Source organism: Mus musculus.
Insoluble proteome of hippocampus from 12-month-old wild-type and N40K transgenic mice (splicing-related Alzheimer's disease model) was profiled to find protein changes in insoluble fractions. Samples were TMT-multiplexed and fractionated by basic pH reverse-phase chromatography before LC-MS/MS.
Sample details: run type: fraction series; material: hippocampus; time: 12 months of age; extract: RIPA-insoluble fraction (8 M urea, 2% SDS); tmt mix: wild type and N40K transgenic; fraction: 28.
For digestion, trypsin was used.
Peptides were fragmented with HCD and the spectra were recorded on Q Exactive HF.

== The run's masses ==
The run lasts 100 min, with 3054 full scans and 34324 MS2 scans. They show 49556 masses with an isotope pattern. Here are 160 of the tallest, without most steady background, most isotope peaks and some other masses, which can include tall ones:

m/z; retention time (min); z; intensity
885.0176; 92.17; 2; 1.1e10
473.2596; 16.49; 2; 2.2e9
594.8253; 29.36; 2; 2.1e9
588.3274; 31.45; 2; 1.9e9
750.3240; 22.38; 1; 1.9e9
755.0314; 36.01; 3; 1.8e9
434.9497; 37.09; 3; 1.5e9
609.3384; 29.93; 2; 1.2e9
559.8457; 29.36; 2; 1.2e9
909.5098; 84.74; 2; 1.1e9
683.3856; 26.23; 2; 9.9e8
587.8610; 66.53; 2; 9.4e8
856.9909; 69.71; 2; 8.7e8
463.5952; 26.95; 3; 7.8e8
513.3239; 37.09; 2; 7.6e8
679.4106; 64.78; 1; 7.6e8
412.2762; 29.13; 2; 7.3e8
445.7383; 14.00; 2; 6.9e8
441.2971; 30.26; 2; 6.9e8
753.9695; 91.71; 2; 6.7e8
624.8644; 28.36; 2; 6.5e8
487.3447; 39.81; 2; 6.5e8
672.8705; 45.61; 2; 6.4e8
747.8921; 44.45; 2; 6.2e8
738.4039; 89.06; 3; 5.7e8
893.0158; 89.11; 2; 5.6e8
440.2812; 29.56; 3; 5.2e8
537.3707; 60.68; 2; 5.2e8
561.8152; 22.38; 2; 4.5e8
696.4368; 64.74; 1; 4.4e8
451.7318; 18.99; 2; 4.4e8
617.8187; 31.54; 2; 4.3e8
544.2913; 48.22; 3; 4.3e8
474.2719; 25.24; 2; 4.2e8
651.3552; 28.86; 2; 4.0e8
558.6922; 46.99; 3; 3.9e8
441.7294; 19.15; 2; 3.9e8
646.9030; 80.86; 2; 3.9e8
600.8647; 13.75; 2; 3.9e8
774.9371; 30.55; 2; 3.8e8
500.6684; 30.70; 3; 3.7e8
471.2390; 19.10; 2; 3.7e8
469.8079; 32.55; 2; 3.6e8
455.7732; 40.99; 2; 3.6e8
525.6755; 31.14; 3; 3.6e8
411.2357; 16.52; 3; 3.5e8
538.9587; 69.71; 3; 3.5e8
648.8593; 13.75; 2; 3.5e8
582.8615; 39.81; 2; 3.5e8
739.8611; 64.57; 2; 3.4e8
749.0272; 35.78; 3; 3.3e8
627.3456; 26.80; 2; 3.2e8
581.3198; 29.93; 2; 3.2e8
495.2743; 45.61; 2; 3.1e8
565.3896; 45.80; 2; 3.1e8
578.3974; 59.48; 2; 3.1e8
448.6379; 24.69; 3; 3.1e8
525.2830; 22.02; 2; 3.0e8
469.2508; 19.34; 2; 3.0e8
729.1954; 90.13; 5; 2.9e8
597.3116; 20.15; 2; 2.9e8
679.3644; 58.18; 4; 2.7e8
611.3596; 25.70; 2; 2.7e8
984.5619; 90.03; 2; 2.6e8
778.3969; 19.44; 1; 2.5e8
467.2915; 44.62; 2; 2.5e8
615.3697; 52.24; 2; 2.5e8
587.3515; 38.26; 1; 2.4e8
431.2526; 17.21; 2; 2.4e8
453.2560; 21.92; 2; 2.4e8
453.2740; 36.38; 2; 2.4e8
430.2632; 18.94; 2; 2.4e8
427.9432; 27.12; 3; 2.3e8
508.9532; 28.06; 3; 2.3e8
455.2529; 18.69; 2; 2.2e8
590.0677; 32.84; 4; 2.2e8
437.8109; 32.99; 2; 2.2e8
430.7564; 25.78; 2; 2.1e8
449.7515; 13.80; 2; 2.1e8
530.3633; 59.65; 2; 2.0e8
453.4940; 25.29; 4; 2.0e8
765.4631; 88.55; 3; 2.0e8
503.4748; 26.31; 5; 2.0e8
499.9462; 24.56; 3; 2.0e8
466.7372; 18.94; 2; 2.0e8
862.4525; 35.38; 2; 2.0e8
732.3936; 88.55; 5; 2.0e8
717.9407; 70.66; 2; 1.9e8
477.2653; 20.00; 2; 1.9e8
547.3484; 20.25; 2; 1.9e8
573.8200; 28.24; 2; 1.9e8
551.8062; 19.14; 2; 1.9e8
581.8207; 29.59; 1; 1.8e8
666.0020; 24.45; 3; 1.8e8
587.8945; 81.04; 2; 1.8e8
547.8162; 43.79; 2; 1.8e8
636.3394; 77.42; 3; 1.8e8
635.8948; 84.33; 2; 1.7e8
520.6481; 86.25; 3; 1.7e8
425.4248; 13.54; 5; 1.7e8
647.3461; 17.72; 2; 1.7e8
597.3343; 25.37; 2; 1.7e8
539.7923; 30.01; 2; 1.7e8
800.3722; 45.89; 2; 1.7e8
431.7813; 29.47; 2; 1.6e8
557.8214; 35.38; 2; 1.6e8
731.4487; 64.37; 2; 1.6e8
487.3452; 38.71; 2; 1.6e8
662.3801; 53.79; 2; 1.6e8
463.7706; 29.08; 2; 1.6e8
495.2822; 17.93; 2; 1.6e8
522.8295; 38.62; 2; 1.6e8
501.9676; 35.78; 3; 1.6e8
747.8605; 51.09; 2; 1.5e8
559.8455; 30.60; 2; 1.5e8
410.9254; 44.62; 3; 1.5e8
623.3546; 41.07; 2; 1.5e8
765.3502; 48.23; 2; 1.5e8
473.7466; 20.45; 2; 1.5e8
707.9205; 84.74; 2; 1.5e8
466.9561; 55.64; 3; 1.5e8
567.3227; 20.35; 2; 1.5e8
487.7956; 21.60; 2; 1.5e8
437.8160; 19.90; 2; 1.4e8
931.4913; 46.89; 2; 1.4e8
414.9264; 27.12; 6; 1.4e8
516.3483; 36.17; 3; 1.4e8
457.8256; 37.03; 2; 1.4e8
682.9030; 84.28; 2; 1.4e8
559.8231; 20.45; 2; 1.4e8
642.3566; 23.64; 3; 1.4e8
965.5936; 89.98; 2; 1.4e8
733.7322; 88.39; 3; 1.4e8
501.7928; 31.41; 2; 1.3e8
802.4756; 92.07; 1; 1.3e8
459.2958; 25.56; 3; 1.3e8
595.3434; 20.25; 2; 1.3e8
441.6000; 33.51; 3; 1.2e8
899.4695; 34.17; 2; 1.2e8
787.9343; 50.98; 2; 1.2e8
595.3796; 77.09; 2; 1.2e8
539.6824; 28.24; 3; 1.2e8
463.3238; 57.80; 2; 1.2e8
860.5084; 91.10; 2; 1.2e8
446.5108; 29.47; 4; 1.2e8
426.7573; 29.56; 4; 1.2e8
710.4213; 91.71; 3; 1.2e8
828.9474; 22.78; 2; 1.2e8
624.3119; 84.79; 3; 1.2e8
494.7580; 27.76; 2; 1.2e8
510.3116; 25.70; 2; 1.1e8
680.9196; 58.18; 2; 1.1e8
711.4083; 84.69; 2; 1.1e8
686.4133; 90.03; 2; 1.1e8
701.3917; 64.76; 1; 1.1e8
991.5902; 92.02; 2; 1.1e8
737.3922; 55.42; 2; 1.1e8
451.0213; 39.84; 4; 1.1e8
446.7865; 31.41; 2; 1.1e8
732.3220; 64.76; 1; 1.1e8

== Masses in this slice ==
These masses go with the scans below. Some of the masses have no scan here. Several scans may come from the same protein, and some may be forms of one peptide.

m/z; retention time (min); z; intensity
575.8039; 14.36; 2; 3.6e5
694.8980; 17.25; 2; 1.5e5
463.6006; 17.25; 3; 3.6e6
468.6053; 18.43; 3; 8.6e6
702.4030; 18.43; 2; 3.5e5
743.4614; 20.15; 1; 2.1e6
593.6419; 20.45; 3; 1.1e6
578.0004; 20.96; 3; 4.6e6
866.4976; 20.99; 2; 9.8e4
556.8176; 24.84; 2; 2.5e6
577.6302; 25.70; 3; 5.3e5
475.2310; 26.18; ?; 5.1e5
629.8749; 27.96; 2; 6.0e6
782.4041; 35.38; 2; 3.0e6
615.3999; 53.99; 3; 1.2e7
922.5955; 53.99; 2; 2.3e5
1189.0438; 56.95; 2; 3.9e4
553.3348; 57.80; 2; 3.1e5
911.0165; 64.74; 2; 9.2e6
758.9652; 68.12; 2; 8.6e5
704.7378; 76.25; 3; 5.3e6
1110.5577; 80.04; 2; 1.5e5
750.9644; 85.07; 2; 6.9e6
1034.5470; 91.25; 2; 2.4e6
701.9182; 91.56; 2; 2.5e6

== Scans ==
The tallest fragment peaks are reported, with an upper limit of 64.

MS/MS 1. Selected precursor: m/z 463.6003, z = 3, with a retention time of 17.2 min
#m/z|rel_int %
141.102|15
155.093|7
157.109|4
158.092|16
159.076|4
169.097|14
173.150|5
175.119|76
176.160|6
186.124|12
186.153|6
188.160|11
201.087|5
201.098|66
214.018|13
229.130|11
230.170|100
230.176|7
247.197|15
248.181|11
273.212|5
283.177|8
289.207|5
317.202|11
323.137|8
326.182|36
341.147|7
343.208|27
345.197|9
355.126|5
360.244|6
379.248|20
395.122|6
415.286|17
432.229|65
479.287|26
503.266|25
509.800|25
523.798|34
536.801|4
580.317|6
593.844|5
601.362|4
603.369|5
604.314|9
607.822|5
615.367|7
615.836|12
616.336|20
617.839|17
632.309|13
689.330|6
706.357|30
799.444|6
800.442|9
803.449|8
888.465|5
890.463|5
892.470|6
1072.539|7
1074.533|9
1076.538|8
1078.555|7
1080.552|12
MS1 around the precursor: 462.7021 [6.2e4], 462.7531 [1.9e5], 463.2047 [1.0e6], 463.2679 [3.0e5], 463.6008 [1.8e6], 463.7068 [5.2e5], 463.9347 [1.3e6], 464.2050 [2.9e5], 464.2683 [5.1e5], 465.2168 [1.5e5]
Peptide: [TMT6plex]-SDAEGK[TMT6plex]PAR
Chance of being right: 99%
Next best: none
From: Transcription elongation factor A protein-like 5 (Tceal5, Q8CCT4)
Peak assignments:
175.119: y1
343.208: y3
379.248: y5²⁺
479.287: y7²⁺
536.801: y8²⁺
317.202: b1
432.229: b2
503.266: b3
632.309: b4
689.330: b5
523.798: b6²⁺
157.109: y1-H2O
158.092: y1-NH3
229.130: y2-NH3
326.182: y3-NH3
289.207: a1
604.314: a4
615.367: internal AEGK[TMT6plex]
230.170: intact tag

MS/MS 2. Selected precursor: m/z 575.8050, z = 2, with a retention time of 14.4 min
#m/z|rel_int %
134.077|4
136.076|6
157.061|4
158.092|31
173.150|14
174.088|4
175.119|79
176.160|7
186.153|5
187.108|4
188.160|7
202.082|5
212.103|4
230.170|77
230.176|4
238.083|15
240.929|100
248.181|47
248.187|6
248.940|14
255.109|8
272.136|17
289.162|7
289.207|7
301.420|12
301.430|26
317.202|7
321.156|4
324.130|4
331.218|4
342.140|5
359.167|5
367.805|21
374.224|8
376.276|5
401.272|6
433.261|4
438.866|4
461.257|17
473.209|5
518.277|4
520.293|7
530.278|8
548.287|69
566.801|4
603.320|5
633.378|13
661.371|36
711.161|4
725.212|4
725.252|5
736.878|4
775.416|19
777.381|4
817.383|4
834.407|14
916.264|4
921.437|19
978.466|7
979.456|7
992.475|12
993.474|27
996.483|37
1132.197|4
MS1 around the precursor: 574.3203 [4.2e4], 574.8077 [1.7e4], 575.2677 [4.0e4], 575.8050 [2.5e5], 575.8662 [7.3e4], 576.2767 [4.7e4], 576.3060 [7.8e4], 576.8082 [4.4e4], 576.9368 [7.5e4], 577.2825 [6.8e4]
Peptide: [TMT6plex]-SGSSLNSNR
Chance of being right: 99%
Next best: none
From: Proline-rich coiled-coil 2C (Prrc2c, S4R294)
Peak assignments:
175.119: y1
289.162: y2
603.320: y5
777.381: y7
834.407: y8
317.202: b1
374.224: b2
461.257: b3
548.287: b4
661.371: b5
775.416: b6
158.092: y1-NH3
272.136: y2-NH3
359.167: y3-NH3
473.209: y4-NH3
817.383: y8-NH3
530.278: b4-H2O
289.207: a1
433.261: a3
520.293: a4
633.378: a5
566.801: precursor-H2O²⁺
230.170: intact tag

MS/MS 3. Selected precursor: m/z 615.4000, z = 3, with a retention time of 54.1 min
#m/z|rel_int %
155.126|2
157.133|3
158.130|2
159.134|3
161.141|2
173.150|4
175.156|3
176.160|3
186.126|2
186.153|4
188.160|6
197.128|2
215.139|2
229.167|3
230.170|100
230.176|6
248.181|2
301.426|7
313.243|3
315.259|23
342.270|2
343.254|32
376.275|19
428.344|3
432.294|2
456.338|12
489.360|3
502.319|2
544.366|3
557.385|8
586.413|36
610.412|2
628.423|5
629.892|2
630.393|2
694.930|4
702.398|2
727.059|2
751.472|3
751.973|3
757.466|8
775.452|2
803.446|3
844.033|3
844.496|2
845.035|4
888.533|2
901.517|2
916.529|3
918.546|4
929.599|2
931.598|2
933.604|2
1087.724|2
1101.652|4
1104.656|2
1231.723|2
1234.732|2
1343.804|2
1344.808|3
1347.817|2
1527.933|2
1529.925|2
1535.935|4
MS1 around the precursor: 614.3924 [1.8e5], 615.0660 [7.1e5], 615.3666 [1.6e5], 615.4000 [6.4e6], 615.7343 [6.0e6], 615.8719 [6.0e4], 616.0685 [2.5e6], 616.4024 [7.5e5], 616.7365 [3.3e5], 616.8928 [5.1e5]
Peptide: [TMT6plex]-IITAESGK[TMT6plex]PLK[TMT6plex]
Chance of being right: 99%
Next best: none
From: Succinate-semialdehyde dehydrogenase, mitochondrial (Aldh5a1, Q8BWF0)
Peak assignments:
376.275: y1
489.360: y2
586.413: y3
1087.724: y6
544.366: y6²⁺
694.930: y9²⁺
751.472: y10²⁺
343.254: b1
456.338: b2
557.385: b3
628.423: b4
757.466: b5
844.496: b6
901.517: b7
629.892: b8²⁺
610.412: b4-H2O
315.259: a1
428.344: a2
197.128: internal IT-H2O
215.139: internal IT
502.319: internal SGK[TMT6plex]
230.170: intact tag
630.393: b8²⁺+i
751.973: y10²⁺+i

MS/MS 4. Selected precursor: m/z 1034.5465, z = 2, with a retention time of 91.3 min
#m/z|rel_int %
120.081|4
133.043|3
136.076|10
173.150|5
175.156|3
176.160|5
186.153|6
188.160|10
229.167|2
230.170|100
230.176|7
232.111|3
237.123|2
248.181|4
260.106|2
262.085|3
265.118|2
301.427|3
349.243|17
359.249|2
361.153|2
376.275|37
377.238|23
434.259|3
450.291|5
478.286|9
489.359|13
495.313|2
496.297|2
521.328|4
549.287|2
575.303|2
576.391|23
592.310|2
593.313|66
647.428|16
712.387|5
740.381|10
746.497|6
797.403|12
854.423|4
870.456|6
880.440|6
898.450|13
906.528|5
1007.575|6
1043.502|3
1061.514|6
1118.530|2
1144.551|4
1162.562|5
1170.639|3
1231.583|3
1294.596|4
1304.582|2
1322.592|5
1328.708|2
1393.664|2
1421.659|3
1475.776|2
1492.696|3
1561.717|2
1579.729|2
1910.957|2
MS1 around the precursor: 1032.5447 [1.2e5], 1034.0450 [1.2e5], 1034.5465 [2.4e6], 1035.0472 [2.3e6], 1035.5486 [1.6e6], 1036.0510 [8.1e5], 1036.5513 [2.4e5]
Peptide: [TMT6plex]-FTDFGTYTC[Carbamidomethyl]VASLK[TMT6plex]
Chance of being right: 99%
Next best: none
From: MAM domain-containing glycosylphosphatidylinositol anchor protein 2 (Mdga2, P60755)
Peak assignments:
376.275: y1
489.359: y2
576.391: y3
647.428: y4
746.497: y5
906.528: y6
1007.575: y7
1170.639: y8
1328.708: y10
1475.776: y11
377.238: b1
478.286: b2
593.313: b3
740.381: b4
797.403: b5
898.450: b6
1061.514: b7
1162.562: b8
1322.592: b9
1421.659: b10
1492.696: b11
1579.729: b12
359.249: y1-NH3
575.303: b3-H2O
880.440: b6-H2O
1043.502: b7-H2O
1144.551: b8-H2O
1304.582: b9-H2O
1561.717: b12-H2O
349.243: a1
450.291: a2
712.387: a4
870.456: a6
1294.596: a9
1393.664: a10
232.111: internal C[Carbamidomethyl]V-CO
237.123: internal TY-CO
260.106: internal C[Carbamidomethyl]V
262.085: internal TC[Carbamidomethyl]
265.118: internal TY
361.153: internal TC[Carbamidomethyl]V
120.081: imm F
133.043: imm C(cam)
136.076: imm Y
230.170: intact tag

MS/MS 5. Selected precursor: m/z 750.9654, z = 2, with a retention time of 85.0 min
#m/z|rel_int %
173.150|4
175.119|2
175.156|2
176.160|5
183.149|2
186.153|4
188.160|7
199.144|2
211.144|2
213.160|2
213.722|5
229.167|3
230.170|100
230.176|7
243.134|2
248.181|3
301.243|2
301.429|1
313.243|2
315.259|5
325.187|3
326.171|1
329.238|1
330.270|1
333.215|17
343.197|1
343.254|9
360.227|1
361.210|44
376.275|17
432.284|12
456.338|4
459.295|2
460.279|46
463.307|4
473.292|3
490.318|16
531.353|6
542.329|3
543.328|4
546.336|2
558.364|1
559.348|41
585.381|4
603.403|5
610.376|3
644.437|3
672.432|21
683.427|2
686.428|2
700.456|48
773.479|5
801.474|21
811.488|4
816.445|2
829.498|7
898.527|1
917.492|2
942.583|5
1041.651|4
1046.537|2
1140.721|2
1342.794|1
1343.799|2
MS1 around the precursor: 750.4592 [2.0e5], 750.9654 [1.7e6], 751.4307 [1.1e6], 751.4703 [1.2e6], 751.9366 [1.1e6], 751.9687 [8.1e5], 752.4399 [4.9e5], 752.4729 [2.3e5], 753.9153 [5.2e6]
Peptide: [TMT6plex]-MVVLEPLNK[TMT6plex]
Chance of being right: 99%
Next best: none
From: Transient receptor potential cation channel subfamily V member 2 (Trpv2, Q9WTR1)
Peak assignments:
376.275: y1
490.318: y2
603.403: y3
700.456: y4
829.498: y5
942.583: y6
1041.651: y7
1140.721: y8
361.210: b1
460.279: b2
559.348: b3
672.432: b4
801.474: b5
898.527: b6
473.292: y2-NH3
683.427: y4-NH3
811.488: y5-H2O
333.215: a1
432.284: a2
531.353: a3
644.437: a4
773.479: a5
183.149: internal PL-CO
199.144: internal VV
211.144: internal PL
213.160: internal VL
243.134: internal LE
325.187: internal PLN
230.170: intact tag

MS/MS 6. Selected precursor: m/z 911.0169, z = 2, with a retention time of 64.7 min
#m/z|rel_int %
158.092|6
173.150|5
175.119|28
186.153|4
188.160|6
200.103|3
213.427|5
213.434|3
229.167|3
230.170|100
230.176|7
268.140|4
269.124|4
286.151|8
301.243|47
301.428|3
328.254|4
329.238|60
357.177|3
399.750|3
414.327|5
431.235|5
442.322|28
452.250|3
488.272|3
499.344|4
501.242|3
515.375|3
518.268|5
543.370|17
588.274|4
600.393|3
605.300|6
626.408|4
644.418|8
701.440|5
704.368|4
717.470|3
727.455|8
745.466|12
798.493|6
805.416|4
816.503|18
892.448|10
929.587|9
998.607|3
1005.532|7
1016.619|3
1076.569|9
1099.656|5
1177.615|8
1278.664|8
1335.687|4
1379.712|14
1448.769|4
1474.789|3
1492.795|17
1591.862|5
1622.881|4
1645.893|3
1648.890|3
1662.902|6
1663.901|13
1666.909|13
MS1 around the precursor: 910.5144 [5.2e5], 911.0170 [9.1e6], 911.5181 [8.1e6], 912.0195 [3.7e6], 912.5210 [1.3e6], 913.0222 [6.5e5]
Peptide: [TMT6plex]-VLTTTALSTVSSGAQR
Chance of being right: 99%
Next best: none
From: CLIP-associating protein 2 (Clasp2, Q8BRT1)
Peak assignments:
175.119: y1
431.235: y4
518.268: y5
605.300: y6
704.368: y7
805.416: y8
892.448: y9
1005.532: y10
1076.569: y11
1177.615: y12
1278.664: y13
1379.712: y14
1492.795: y15
329.238: b1
442.322: b2
543.370: b3
644.418: b4
745.466: b5
816.503: b6
929.587: b7
1016.619: b8
158.092: y1-NH3
286.151: y2-NH3
501.242: y5-NH3
588.274: y6-NH3
1474.789: y15-H2O
626.408: b4-H2O
727.455: b5-H2O
798.493: b6-H2O
998.607: b8-H2O
1099.656: b9-H2O
301.243: a1
414.327: a2
515.375: a3
717.470: a5
200.103: internal AQ
230.170: intact tag

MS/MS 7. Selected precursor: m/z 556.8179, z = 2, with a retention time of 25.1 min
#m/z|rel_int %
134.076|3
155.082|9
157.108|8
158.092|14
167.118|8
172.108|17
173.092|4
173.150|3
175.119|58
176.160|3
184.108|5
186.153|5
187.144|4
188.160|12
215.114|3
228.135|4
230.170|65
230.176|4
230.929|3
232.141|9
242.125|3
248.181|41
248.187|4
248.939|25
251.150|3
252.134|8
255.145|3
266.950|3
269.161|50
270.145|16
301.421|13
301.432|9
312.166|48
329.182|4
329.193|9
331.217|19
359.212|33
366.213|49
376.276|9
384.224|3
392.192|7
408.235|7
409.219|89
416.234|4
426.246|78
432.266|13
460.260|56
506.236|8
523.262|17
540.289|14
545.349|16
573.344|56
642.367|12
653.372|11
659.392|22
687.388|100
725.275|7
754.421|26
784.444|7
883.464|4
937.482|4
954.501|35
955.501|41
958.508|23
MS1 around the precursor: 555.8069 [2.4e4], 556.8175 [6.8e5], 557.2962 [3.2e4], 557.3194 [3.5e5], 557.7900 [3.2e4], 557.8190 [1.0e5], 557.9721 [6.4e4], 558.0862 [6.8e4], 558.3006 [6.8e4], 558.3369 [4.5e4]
Peptide: [TMT6plex]-ETLNPPGR
Chance of being right: 99%
Next best: none
From: Ribosomal oxygenase 1 (Riox1, Q9JJF3)
Peak assignments:
175.119: y1
232.141: y2
329.193: y3
426.246: y4
540.289: y5
653.372: y6
754.421: y7
359.212: b1
460.260: b2
573.344: b3
687.388: b4
784.444: b5
157.108: y1-H2O
158.092: y1-NH3
215.114: y2-NH3
312.166: y3-NH3
408.235: y4-H2O
409.219: y4-NH3
523.262: y5-NH3
331.217: a1
432.266: a2
545.349: a3
659.392: a4
155.082: internal PG
228.135: internal LN
252.134: internal PPG
329.182: internal TLN
230.170: intact tag

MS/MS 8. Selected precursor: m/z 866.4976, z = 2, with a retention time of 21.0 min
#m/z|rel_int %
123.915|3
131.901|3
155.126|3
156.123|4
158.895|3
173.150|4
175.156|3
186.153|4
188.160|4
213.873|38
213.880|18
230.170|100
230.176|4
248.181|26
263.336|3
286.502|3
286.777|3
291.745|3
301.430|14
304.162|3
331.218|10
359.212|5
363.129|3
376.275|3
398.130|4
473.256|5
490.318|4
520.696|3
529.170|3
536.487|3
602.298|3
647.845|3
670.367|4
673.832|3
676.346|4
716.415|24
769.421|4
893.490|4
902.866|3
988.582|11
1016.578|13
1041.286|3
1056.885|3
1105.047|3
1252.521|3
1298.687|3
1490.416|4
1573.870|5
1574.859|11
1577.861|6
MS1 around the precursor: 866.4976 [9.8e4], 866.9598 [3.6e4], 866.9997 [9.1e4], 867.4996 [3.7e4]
Peptide: [TMT6plex]-ENEGK[TMT6plex]PENK[TMT6plex]
Chance of being right: 99%
Next best: none
From: Transcription elongation factor A protein-like 5 (Tceal5, Q8CCT4)
Peak assignments:
376.275: y1
490.318: y2
716.415: y4
359.212: b1
473.256: b2
602.298: b3
1016.578: b5
331.218: a1
988.582: a5
230.170: intact tag

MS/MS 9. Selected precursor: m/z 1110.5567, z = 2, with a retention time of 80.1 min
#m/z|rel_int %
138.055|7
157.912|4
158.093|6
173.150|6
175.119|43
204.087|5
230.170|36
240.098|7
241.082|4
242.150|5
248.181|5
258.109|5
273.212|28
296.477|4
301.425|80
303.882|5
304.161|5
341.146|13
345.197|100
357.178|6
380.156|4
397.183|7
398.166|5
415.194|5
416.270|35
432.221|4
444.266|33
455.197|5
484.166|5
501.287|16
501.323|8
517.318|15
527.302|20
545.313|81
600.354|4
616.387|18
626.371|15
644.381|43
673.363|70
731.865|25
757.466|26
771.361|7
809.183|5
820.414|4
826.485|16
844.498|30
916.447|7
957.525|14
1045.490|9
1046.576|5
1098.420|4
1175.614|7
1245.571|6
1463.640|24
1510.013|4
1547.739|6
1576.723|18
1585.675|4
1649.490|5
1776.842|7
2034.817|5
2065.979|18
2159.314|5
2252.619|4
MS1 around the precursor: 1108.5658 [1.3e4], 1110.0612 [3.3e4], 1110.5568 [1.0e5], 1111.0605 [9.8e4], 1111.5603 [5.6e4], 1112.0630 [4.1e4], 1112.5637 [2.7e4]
Peptide: [TMT6plex]-DVTVLSMAEEQDLQQER
Chance of being right: 99%
Next best: none
From: Zinc finger protein 638 (Znf638, Q61464)
Peak assignments:
175.119: y1
304.161: y2
432.221: y3
673.363: y5
916.447: y7
1045.490: y8
1245.571: y10
1463.640: y12
1576.723: y13
1776.842: y15
345.197: b1
444.266: b2
545.313: b3
644.381: b4
757.466: b5
844.498: b6
1046.576: b8
1175.614: b9
1547.739: b12
158.093: y1-NH3
415.194: y3-NH3
771.361: y6-NH3
527.302: b3-H2O
626.371: b4-H2O
826.485: b6-H2O
957.525: b7-H2O
416.270: a2
517.318: a3
616.387: a4
240.098: internal EQ-H2O
242.150: internal LQ
258.109: internal EQ
357.178: internal QDL
230.170: intact tag

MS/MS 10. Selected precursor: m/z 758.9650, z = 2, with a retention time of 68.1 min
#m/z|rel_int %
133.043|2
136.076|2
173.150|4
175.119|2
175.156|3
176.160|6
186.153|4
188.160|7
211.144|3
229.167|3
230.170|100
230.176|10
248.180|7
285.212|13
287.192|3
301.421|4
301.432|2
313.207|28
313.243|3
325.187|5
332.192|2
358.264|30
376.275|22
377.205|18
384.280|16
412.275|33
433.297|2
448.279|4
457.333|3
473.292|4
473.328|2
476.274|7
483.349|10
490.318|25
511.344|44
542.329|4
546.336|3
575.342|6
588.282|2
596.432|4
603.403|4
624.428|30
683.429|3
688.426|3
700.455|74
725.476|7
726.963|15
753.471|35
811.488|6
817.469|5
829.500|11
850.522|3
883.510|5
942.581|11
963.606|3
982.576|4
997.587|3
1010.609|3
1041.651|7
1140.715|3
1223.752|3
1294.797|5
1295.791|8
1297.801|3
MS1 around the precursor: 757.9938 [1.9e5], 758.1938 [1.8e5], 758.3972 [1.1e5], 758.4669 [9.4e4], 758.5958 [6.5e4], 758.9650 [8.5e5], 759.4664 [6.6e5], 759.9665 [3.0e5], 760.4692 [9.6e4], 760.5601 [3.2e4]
Against scan 5, the neutral mass is about 16.00 Da heavier. Recurring here: scan 5's y1, y2, y3, y4, y5, y6, y7 and y8. Moved by the same mass: scan 5's b1 to 377.205, b2 to 476.274, b3 to 575.342, b4 to 688.426, b5 to 817.469.
Peptide: [TMT6plex]-M[Oxidation]VVLEPLNK[TMT6plex]
Chance of being right: 99%
Next best: none
From: Transient receptor potential cation channel subfamily V member 2 (Trpv2, Q9WTR1)
Peak assignments:
376.275: y1
490.318: y2
603.403: y3
700.455: y4
829.500: y5
942.581: y6
1041.651: y7
1140.715: y8
377.205: b1
476.274: b2
575.342: b3
688.426: b4
817.469: b5
358.264: y1-H2O
473.292: y2-NH3
683.429: y4-NH3
811.488: y5-H2O
412.275: b2-CH4SO
511.344: b3-CH4SO
624.428: b4-CH4SO
753.471: b5-CH4SO
850.522: b6-CH4SO
963.606: b7-CH4SO
448.279: a2
726.963: precursor-CH4SO²⁺
325.187: internal PLN
230.170: intact tag

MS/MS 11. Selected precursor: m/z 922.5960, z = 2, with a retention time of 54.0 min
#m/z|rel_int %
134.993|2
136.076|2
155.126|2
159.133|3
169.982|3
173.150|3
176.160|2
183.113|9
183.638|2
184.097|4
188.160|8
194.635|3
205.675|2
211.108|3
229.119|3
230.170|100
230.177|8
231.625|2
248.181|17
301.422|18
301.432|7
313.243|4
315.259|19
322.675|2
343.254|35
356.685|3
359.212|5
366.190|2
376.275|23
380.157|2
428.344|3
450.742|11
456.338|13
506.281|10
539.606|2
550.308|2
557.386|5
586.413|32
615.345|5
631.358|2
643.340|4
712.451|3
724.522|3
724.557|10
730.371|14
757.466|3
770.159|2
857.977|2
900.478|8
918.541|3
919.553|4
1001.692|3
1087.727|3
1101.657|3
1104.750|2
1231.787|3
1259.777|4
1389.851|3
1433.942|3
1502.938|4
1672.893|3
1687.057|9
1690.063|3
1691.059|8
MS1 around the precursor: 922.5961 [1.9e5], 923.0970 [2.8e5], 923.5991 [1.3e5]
Same neutral mass as scan 3, in a different charge state and at about the same time. Shared peaks include scan 3's b1, b2, b3, b5, y1, y3 and y6.
Peptide: [TMT6plex]-IITAESGK[TMT6plex]PLK[TMT6plex]
Chance of being right: 98%
Next best: none
From: Succinate-semialdehyde dehydrogenase, mitochondrial (Aldh5a1, Q8BWF0)
Peak assignments:
376.275: y1
586.413: y3
1087.727: y6
343.254: b1
456.338: b2
557.386: b3
757.466: b5
315.259: a1
428.344: a2
631.358: internal ESGK[TMT6plex]
230.170: intact tag

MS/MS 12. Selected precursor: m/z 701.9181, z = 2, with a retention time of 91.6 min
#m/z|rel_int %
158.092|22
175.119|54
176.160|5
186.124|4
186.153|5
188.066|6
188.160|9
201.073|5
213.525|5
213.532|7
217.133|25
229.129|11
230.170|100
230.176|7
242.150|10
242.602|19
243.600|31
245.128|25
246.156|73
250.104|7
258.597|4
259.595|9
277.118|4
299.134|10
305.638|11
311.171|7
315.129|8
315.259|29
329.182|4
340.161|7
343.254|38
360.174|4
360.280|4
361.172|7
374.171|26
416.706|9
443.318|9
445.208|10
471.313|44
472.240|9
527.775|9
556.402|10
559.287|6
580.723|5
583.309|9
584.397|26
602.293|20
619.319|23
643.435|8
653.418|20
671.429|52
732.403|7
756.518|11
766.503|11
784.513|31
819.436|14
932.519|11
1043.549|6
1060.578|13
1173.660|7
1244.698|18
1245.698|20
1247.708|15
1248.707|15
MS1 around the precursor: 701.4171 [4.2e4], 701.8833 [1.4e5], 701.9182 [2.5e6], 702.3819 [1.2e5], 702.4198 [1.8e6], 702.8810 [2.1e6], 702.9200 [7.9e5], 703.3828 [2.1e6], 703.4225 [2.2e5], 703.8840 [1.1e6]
Peptide: [TMT6plex]-LQLSLPFEAR
Chance of being right: 99%
Next best: none
From: Galectin-8 (Lgals8, Q9JL15)
Peak assignments:
175.119: y1
246.156: y2
619.319: y5
732.403: y6
819.436: y7
932.519: y8
1060.578: y9
343.254: b1
471.313: b2
584.397: b3
671.429: b4
784.513: b5
158.092: y1-NH3
229.129: y2-NH3
602.293: y5-NH3
1043.549: y9-NH3
653.418: b4-H2O
766.503: b5-H2O
315.259: a1
443.318: a2
556.402: a3
643.435: a4
756.518: a5
217.133: internal PF-CO
242.150: internal QL
245.128: internal PF
277.118: internal FE
311.171: internal QLS-H2O
329.182: internal QLS
374.171: internal PFE
445.208: internal PFEA
230.170: intact tag

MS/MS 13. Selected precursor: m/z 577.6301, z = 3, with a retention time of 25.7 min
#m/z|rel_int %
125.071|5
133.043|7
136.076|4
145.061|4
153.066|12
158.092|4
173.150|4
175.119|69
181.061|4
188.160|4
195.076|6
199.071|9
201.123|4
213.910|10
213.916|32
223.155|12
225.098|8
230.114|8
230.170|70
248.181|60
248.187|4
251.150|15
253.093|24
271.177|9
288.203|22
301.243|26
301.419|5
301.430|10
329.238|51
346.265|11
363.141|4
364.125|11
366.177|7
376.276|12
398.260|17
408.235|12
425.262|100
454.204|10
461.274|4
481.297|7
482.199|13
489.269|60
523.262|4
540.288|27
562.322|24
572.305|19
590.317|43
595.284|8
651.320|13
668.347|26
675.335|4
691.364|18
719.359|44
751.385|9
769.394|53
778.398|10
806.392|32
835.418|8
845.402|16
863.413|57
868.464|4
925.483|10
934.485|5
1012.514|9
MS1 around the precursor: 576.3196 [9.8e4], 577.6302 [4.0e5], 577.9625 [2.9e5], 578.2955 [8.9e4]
Peptide: [TMT6plex]-VC[Carbamidomethyl]TESGVTQDHIR
Chance of being right: 99%
Next best: none
From: Myotubularin-related protein 13 (Sbf2, E9PXF8)
Peak assignments:
175.119: y1
288.203: y2
425.262: y3
540.288: y4
668.347: y5
769.394: y6
868.464: y7
925.483: y8
1012.514: y9
329.238: b1
489.269: b2
590.317: b3
719.359: b4
806.392: b5
863.413: b6
158.092: y1-NH3
271.177: y2-NH3
408.235: y3-NH3
523.262: y4-NH3
651.320: y5-NH3
751.385: y6-H2O
572.305: b3-H2O
845.402: b6-H2O
301.243: a1
461.274: a2
562.322: a3
691.364: a4
778.398: a5
835.418: a6
145.061: internal SG
201.123: internal VT
223.155: internal HI-CO
225.098: internal DH-CO
230.114: internal TQ
251.150: internal HI
253.093: internal DH
366.177: internal DHI
482.199: internal TQDH
133.043: imm C(cam)
230.170: intact tag

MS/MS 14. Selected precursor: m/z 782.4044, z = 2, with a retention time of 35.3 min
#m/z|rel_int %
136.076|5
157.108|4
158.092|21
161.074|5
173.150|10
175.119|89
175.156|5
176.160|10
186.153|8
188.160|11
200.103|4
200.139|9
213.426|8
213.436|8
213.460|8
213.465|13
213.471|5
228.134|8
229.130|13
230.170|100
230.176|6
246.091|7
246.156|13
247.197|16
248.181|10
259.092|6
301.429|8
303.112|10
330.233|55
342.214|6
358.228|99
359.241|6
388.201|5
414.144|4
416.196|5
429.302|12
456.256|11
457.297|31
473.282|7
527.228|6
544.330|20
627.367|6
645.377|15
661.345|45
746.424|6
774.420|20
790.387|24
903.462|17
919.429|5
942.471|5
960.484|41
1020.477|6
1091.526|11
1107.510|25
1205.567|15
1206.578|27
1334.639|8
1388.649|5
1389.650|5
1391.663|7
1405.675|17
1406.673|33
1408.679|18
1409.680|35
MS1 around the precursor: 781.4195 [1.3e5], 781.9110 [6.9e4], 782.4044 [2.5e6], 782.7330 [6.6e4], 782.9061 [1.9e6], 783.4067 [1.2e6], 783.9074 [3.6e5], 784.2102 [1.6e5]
Peptide: [TMT6plex]-QVSTEEGMNLAR
Chance of being right: 99%
Next best: none
From: GTP-binding protein Rit2 (Rit2, P70425)
Peak assignments:
175.119: y1
246.156: y2
359.241: y3
473.282: y4
661.345: y6
790.387: y7
919.429: y8
1020.477: y9
1107.510: y10
1206.578: y11
358.228: b1
457.297: b2
544.330: b3
645.377: b4
774.420: b5
903.462: b6
960.484: b7
1091.526: b8
1205.567: b9
157.108: y1-H2O
158.092: y1-NH3
229.130: y2-NH3
342.214: y3-NH3
456.256: y4-NH3
627.367: b4-H2O
942.471: b7-H2O
330.233: a1
429.302: a2
746.424: a5
200.139: internal NL-CO
228.134: internal NL
246.091: internal MN
259.092: internal EE
303.112: internal GMN
416.196: internal GMNL
230.170: intact tag

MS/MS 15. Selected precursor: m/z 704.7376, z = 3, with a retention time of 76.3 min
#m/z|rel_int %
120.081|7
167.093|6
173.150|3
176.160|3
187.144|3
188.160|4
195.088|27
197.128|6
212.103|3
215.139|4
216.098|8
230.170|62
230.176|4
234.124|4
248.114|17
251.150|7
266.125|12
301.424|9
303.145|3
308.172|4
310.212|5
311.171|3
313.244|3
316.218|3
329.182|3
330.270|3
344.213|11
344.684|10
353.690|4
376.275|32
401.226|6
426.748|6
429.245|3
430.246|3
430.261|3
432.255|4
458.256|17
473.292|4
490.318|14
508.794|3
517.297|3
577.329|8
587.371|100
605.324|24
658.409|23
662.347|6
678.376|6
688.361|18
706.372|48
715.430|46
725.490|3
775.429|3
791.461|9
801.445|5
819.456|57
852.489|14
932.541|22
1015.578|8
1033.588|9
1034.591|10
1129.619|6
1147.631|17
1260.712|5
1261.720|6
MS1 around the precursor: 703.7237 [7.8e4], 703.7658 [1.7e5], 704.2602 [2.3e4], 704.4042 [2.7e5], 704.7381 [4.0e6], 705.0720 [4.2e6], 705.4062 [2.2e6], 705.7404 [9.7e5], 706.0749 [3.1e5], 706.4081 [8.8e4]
Peptide: [TMT6plex]-NNFTLLTNLHGAPNK[TMT6plex]
Chance of being right: 99%
Next best: none
From: Phosphodiesterase (Pde4b, B1AWC9)
Peak assignments:
376.275: y1
490.318: y2
587.371: y3
658.409: y4
715.430: y5
852.489: y6
426.748: y6²⁺
344.213: b1
458.256: b2
605.324: b3
706.372: b4
819.456: b5
932.541: b6
1033.588: b7
1147.631: b8
1260.712: b9
473.292: y2-NH3
688.361: b4-H2O
801.445: b5-H2O
1015.578: b7-H2O
1129.619: b8-H2O
316.218: a1
430.261: a2
577.329: a3
678.376: a4
791.461: a5
167.093: internal HG-CO
187.144: internal TL-CO
195.088: internal HG
197.128: internal TL-H2O
212.103: internal PN
215.139: internal TL
216.098: internal TN
251.150: internal LH
266.125: internal HGA
308.172: internal LHG
311.171: internal LTN-H2O
329.182: internal LTN
120.081: imm F
230.170: intact tag
1034.591: b7+i
1261.720: b9+i

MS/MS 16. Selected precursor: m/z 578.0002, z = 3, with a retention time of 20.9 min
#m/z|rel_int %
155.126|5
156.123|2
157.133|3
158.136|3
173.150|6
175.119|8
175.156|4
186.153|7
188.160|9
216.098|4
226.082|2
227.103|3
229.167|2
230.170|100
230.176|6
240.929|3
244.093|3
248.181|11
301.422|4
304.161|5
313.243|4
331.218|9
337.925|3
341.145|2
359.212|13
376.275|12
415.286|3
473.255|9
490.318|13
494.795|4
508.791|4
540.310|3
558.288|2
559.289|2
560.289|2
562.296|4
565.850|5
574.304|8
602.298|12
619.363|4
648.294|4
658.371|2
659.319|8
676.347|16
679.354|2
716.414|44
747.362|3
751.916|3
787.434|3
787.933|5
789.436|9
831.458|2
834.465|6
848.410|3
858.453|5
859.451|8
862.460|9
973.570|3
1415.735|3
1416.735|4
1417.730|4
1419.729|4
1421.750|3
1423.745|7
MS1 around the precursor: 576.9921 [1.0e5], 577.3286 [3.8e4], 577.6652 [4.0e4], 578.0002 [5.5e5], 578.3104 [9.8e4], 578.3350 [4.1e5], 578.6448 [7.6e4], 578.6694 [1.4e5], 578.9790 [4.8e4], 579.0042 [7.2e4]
Same neutral mass as scan 8, in a different charge state and at about the same time. Recurring here: scan 8's b1, b2, b3, y1, y2 and y4.
Peptide: [TMT6plex]-ENEGK[TMT6plex]PENK[TMT6plex]
Chance of being right: 99%
Next best: none
From: Transcription elongation factor A protein-like 5 (Tceal5, Q8CCT4)
Peak assignments:
376.275: y1
490.318: y2
619.363: y3
716.414: y4
565.850: y6²⁺
359.212: b1
473.255: b2
602.298: b3
659.319: b4
508.791: b5²⁺
331.218: a1
574.304: a3
341.145: internal PEN
658.371: internal NEGK[TMT6plex]
230.170: intact tag

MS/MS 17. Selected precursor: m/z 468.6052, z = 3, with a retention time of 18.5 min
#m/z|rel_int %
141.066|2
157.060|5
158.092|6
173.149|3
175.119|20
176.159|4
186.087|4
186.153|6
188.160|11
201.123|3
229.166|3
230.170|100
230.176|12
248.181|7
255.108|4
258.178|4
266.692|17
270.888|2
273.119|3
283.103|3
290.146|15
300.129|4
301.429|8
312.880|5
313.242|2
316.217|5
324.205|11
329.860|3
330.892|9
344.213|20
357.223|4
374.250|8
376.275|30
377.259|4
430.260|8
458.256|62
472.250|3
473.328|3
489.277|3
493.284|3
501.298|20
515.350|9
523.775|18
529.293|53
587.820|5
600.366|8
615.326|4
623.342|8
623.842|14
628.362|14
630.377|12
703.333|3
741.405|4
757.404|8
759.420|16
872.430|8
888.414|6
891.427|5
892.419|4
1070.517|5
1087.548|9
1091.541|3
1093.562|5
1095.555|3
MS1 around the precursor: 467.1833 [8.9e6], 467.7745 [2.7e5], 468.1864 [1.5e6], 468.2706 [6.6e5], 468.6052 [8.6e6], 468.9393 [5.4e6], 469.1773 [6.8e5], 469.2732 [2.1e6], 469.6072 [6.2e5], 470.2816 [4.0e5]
Peptide: [TMT6plex]-NNAVEDRK[TMT6plex]
Chance of being right: 99%
Next best: none
From: CUGBP Elav-like family member 1 (Celf1, P28659)
Peak assignments:
376.275: y1
266.692: y2²⁺
324.205: y3²⁺
344.213: b1
458.256: b2
529.293: b3
628.362: b4
757.404: b5
872.430: b6
515.350: y2-NH3
258.178: y2-NH3²⁺
630.377: y3-NH3
759.420: y4-NH3
316.217: a1
430.260: a2
501.298: a3
600.366: a4
158.092: internal NA-CO
186.087: internal NA
230.170: intact tag

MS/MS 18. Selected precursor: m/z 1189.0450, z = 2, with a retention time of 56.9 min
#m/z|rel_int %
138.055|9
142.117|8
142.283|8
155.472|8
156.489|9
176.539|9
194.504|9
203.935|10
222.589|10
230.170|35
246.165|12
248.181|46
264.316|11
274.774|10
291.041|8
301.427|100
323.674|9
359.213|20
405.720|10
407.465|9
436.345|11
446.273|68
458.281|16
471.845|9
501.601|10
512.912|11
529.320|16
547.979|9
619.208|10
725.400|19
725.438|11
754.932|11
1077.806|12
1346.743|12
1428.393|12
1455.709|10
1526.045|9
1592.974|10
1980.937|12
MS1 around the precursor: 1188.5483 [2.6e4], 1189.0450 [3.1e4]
Peptide: [TMT6plex]-EVAM[Oxidation]PDGTMQMESYDGTLR selected as M+1
Chance of being right: 20%
Next best: [TMT6plex]-EVAMPDGTM[Oxidation]QMESYDGTLR selected as M+1 (20%); [TMT6plex]-EVAMPDGTMQM[Oxidation]ESYDGTLR selected as M+1 (15%)
Positional isomers that this scan does not fully resolve.
From: MAM domain-containing glycosylphosphatidylinositol anchor protein 2 (Mdga2, P60755), if the peptide is right
Peak assignments for the first candidate:
446.273: y4
359.213: b1
458.281: b2
529.320: b3
230.170: intact tag

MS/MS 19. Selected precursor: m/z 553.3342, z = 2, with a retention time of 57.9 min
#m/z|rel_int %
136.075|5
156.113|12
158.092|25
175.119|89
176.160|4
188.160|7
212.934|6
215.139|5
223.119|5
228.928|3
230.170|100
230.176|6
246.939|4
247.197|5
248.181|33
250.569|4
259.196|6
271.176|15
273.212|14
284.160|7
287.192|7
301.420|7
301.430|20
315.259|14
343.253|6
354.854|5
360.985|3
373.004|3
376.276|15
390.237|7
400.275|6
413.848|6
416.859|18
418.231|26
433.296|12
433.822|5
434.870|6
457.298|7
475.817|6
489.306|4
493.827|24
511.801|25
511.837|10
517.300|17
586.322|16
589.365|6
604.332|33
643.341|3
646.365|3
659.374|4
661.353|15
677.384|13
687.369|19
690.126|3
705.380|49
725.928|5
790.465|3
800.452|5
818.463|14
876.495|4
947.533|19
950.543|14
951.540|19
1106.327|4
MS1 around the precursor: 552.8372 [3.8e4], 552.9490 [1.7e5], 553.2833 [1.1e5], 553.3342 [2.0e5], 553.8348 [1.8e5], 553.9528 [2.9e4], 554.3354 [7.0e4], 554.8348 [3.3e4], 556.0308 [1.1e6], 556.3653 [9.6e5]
Peptide: [TMT6plex]-GMVSTLLR
Chance of being right: 99%
Next best: none
From: Mitochondrial basic amino acids transporter (Slc25a29, Q8BL03)
Peak assignments:
175.119: y1
589.365: y5
287.192: b1
418.231: b2
517.300: b3
604.332: b4
705.380: b5
818.463: b6
158.092: y1-NH3
271.176: y2-NH3
586.322: b4-H2O
687.369: b5-H2O
800.452: b6-H2O
259.196: a1
390.237: a2
489.306: a3
677.384: a5
790.465: a6
230.170: intact tag

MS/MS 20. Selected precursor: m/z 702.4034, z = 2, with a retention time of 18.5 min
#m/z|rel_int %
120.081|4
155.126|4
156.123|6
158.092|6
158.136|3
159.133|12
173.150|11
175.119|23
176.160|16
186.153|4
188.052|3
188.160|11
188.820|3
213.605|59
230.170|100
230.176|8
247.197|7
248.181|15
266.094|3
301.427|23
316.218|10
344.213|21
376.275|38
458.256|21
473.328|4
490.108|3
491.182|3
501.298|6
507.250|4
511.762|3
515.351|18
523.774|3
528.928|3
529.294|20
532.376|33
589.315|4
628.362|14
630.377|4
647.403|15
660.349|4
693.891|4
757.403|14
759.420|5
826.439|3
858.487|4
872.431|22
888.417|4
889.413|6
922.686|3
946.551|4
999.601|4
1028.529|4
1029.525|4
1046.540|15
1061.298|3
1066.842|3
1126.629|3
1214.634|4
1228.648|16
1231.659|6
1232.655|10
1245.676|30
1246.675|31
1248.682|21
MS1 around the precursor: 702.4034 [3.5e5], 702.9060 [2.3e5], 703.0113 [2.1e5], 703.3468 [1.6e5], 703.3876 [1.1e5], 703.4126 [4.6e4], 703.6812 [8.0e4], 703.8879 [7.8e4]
Same neutral mass as scan 17, in a different charge state and at about the same time. The peaks in common include that scan's b1, b2, b3, b4, b5, b6 and y1.
Peptide: [TMT6plex]-NNAVEDRK[TMT6plex]
Chance of being right: 99%
Next best: none
From: CUGBP Elav-like family member 1 (Celf1, P28659)
Peak assignments:
376.275: y1
532.376: y2
647.403: y3
946.551: y6
344.213: b1
458.256: b2
529.294: b3
628.362: b4
757.403: b5
872.431: b6
1028.529: b7
515.351: y2-NH3
630.377: y3-NH3
759.420: y4-NH3
858.487: y5-NH3
316.218: a1
501.298: a3
693.891: precursor-NH3²⁺
230.170: intact tag
1029.525: b7+i

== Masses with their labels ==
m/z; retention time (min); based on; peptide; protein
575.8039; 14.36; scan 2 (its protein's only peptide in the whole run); [TMT6plex]-SGSSLNSNR; Prrc2c (rests on one peptide)
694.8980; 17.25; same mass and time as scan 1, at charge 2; [TMT6plex]-SDAEGK[TMT6plex]PAR; Tceal5
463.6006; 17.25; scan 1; [TMT6plex]-SDAEGK[TMT6plex]PAR; Tceal5
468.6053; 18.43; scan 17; [TMT6plex]-NNAVEDRK[TMT6plex]; Celf1
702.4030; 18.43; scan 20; [TMT6plex]-NNAVEDRK[TMT6plex]; Celf1
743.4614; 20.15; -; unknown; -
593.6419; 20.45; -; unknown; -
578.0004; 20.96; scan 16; [TMT6plex]-ENEGK[TMT6plex]PENK[TMT6plex]; Tceal5
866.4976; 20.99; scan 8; [TMT6plex]-ENEGK[TMT6plex]PENK[TMT6plex]; Tceal5
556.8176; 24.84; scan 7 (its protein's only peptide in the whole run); [TMT6plex]-ETLNPPGR; Riox1 (rests on one peptide)
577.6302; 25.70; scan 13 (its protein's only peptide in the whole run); [TMT6plex]-VC[Carbamidomethyl]TESGVTQDHIR; Sbf2 (rests on one peptide)
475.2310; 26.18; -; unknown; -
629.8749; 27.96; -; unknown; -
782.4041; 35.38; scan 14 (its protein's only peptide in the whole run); [TMT6plex]-QVSTEEGMNLAR; Rit2 (rests on one peptide)
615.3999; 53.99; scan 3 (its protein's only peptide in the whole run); [TMT6plex]-IITAESGK[TMT6plex]PLK[TMT6plex]; Aldh5a1 (rests on one peptide)
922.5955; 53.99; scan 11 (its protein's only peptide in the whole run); [TMT6plex]-IITAESGK[TMT6plex]PLK[TMT6plex]; Aldh5a1 (rests on one peptide)
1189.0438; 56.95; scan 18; [TMT6plex]-EVAM[Oxidation]PDGTMQMESYDGTLR selected as M+1 (only a guess); Mdga2, if the peptide is right
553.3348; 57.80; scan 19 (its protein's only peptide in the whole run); [TMT6plex]-GMVSTLLR; Slc25a29 (rests on one peptide)
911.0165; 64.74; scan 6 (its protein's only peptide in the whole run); [TMT6plex]-VLTTTALSTVSSGAQR; Clasp2 (rests on one peptide)
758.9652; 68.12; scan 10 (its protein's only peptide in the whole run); [TMT6plex]-M[Oxidation]VVLEPLNK[TMT6plex]; Trpv2 (rests on one peptide)
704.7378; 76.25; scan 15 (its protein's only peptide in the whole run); [TMT6plex]-NNFTLLTNLHGAPNK[TMT6plex]; Pde4b (rests on one peptide)
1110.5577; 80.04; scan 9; [TMT6plex]-DVTVLSMAEEQDLQQER; Znf638
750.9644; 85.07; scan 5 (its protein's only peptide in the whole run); [TMT6plex]-MVVLEPLNK[TMT6plex]; Trpv2 (rests on one peptide)
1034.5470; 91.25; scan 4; [TMT6plex]-FTDFGTYTC[Carbamidomethyl]VASLK[TMT6plex]; Mdga2
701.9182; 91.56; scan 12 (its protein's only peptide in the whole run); [TMT6plex]-LQLSLPFEAR; Lgals8 (rests on one peptide)

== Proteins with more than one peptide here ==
- Scans 1, 8 and 16: 2 peptides of Transcription elongation factor A protein-like 5 (Tceal5, Q8CCT4). These scans cover residues 7-15 and 35-43 of its 200 residues.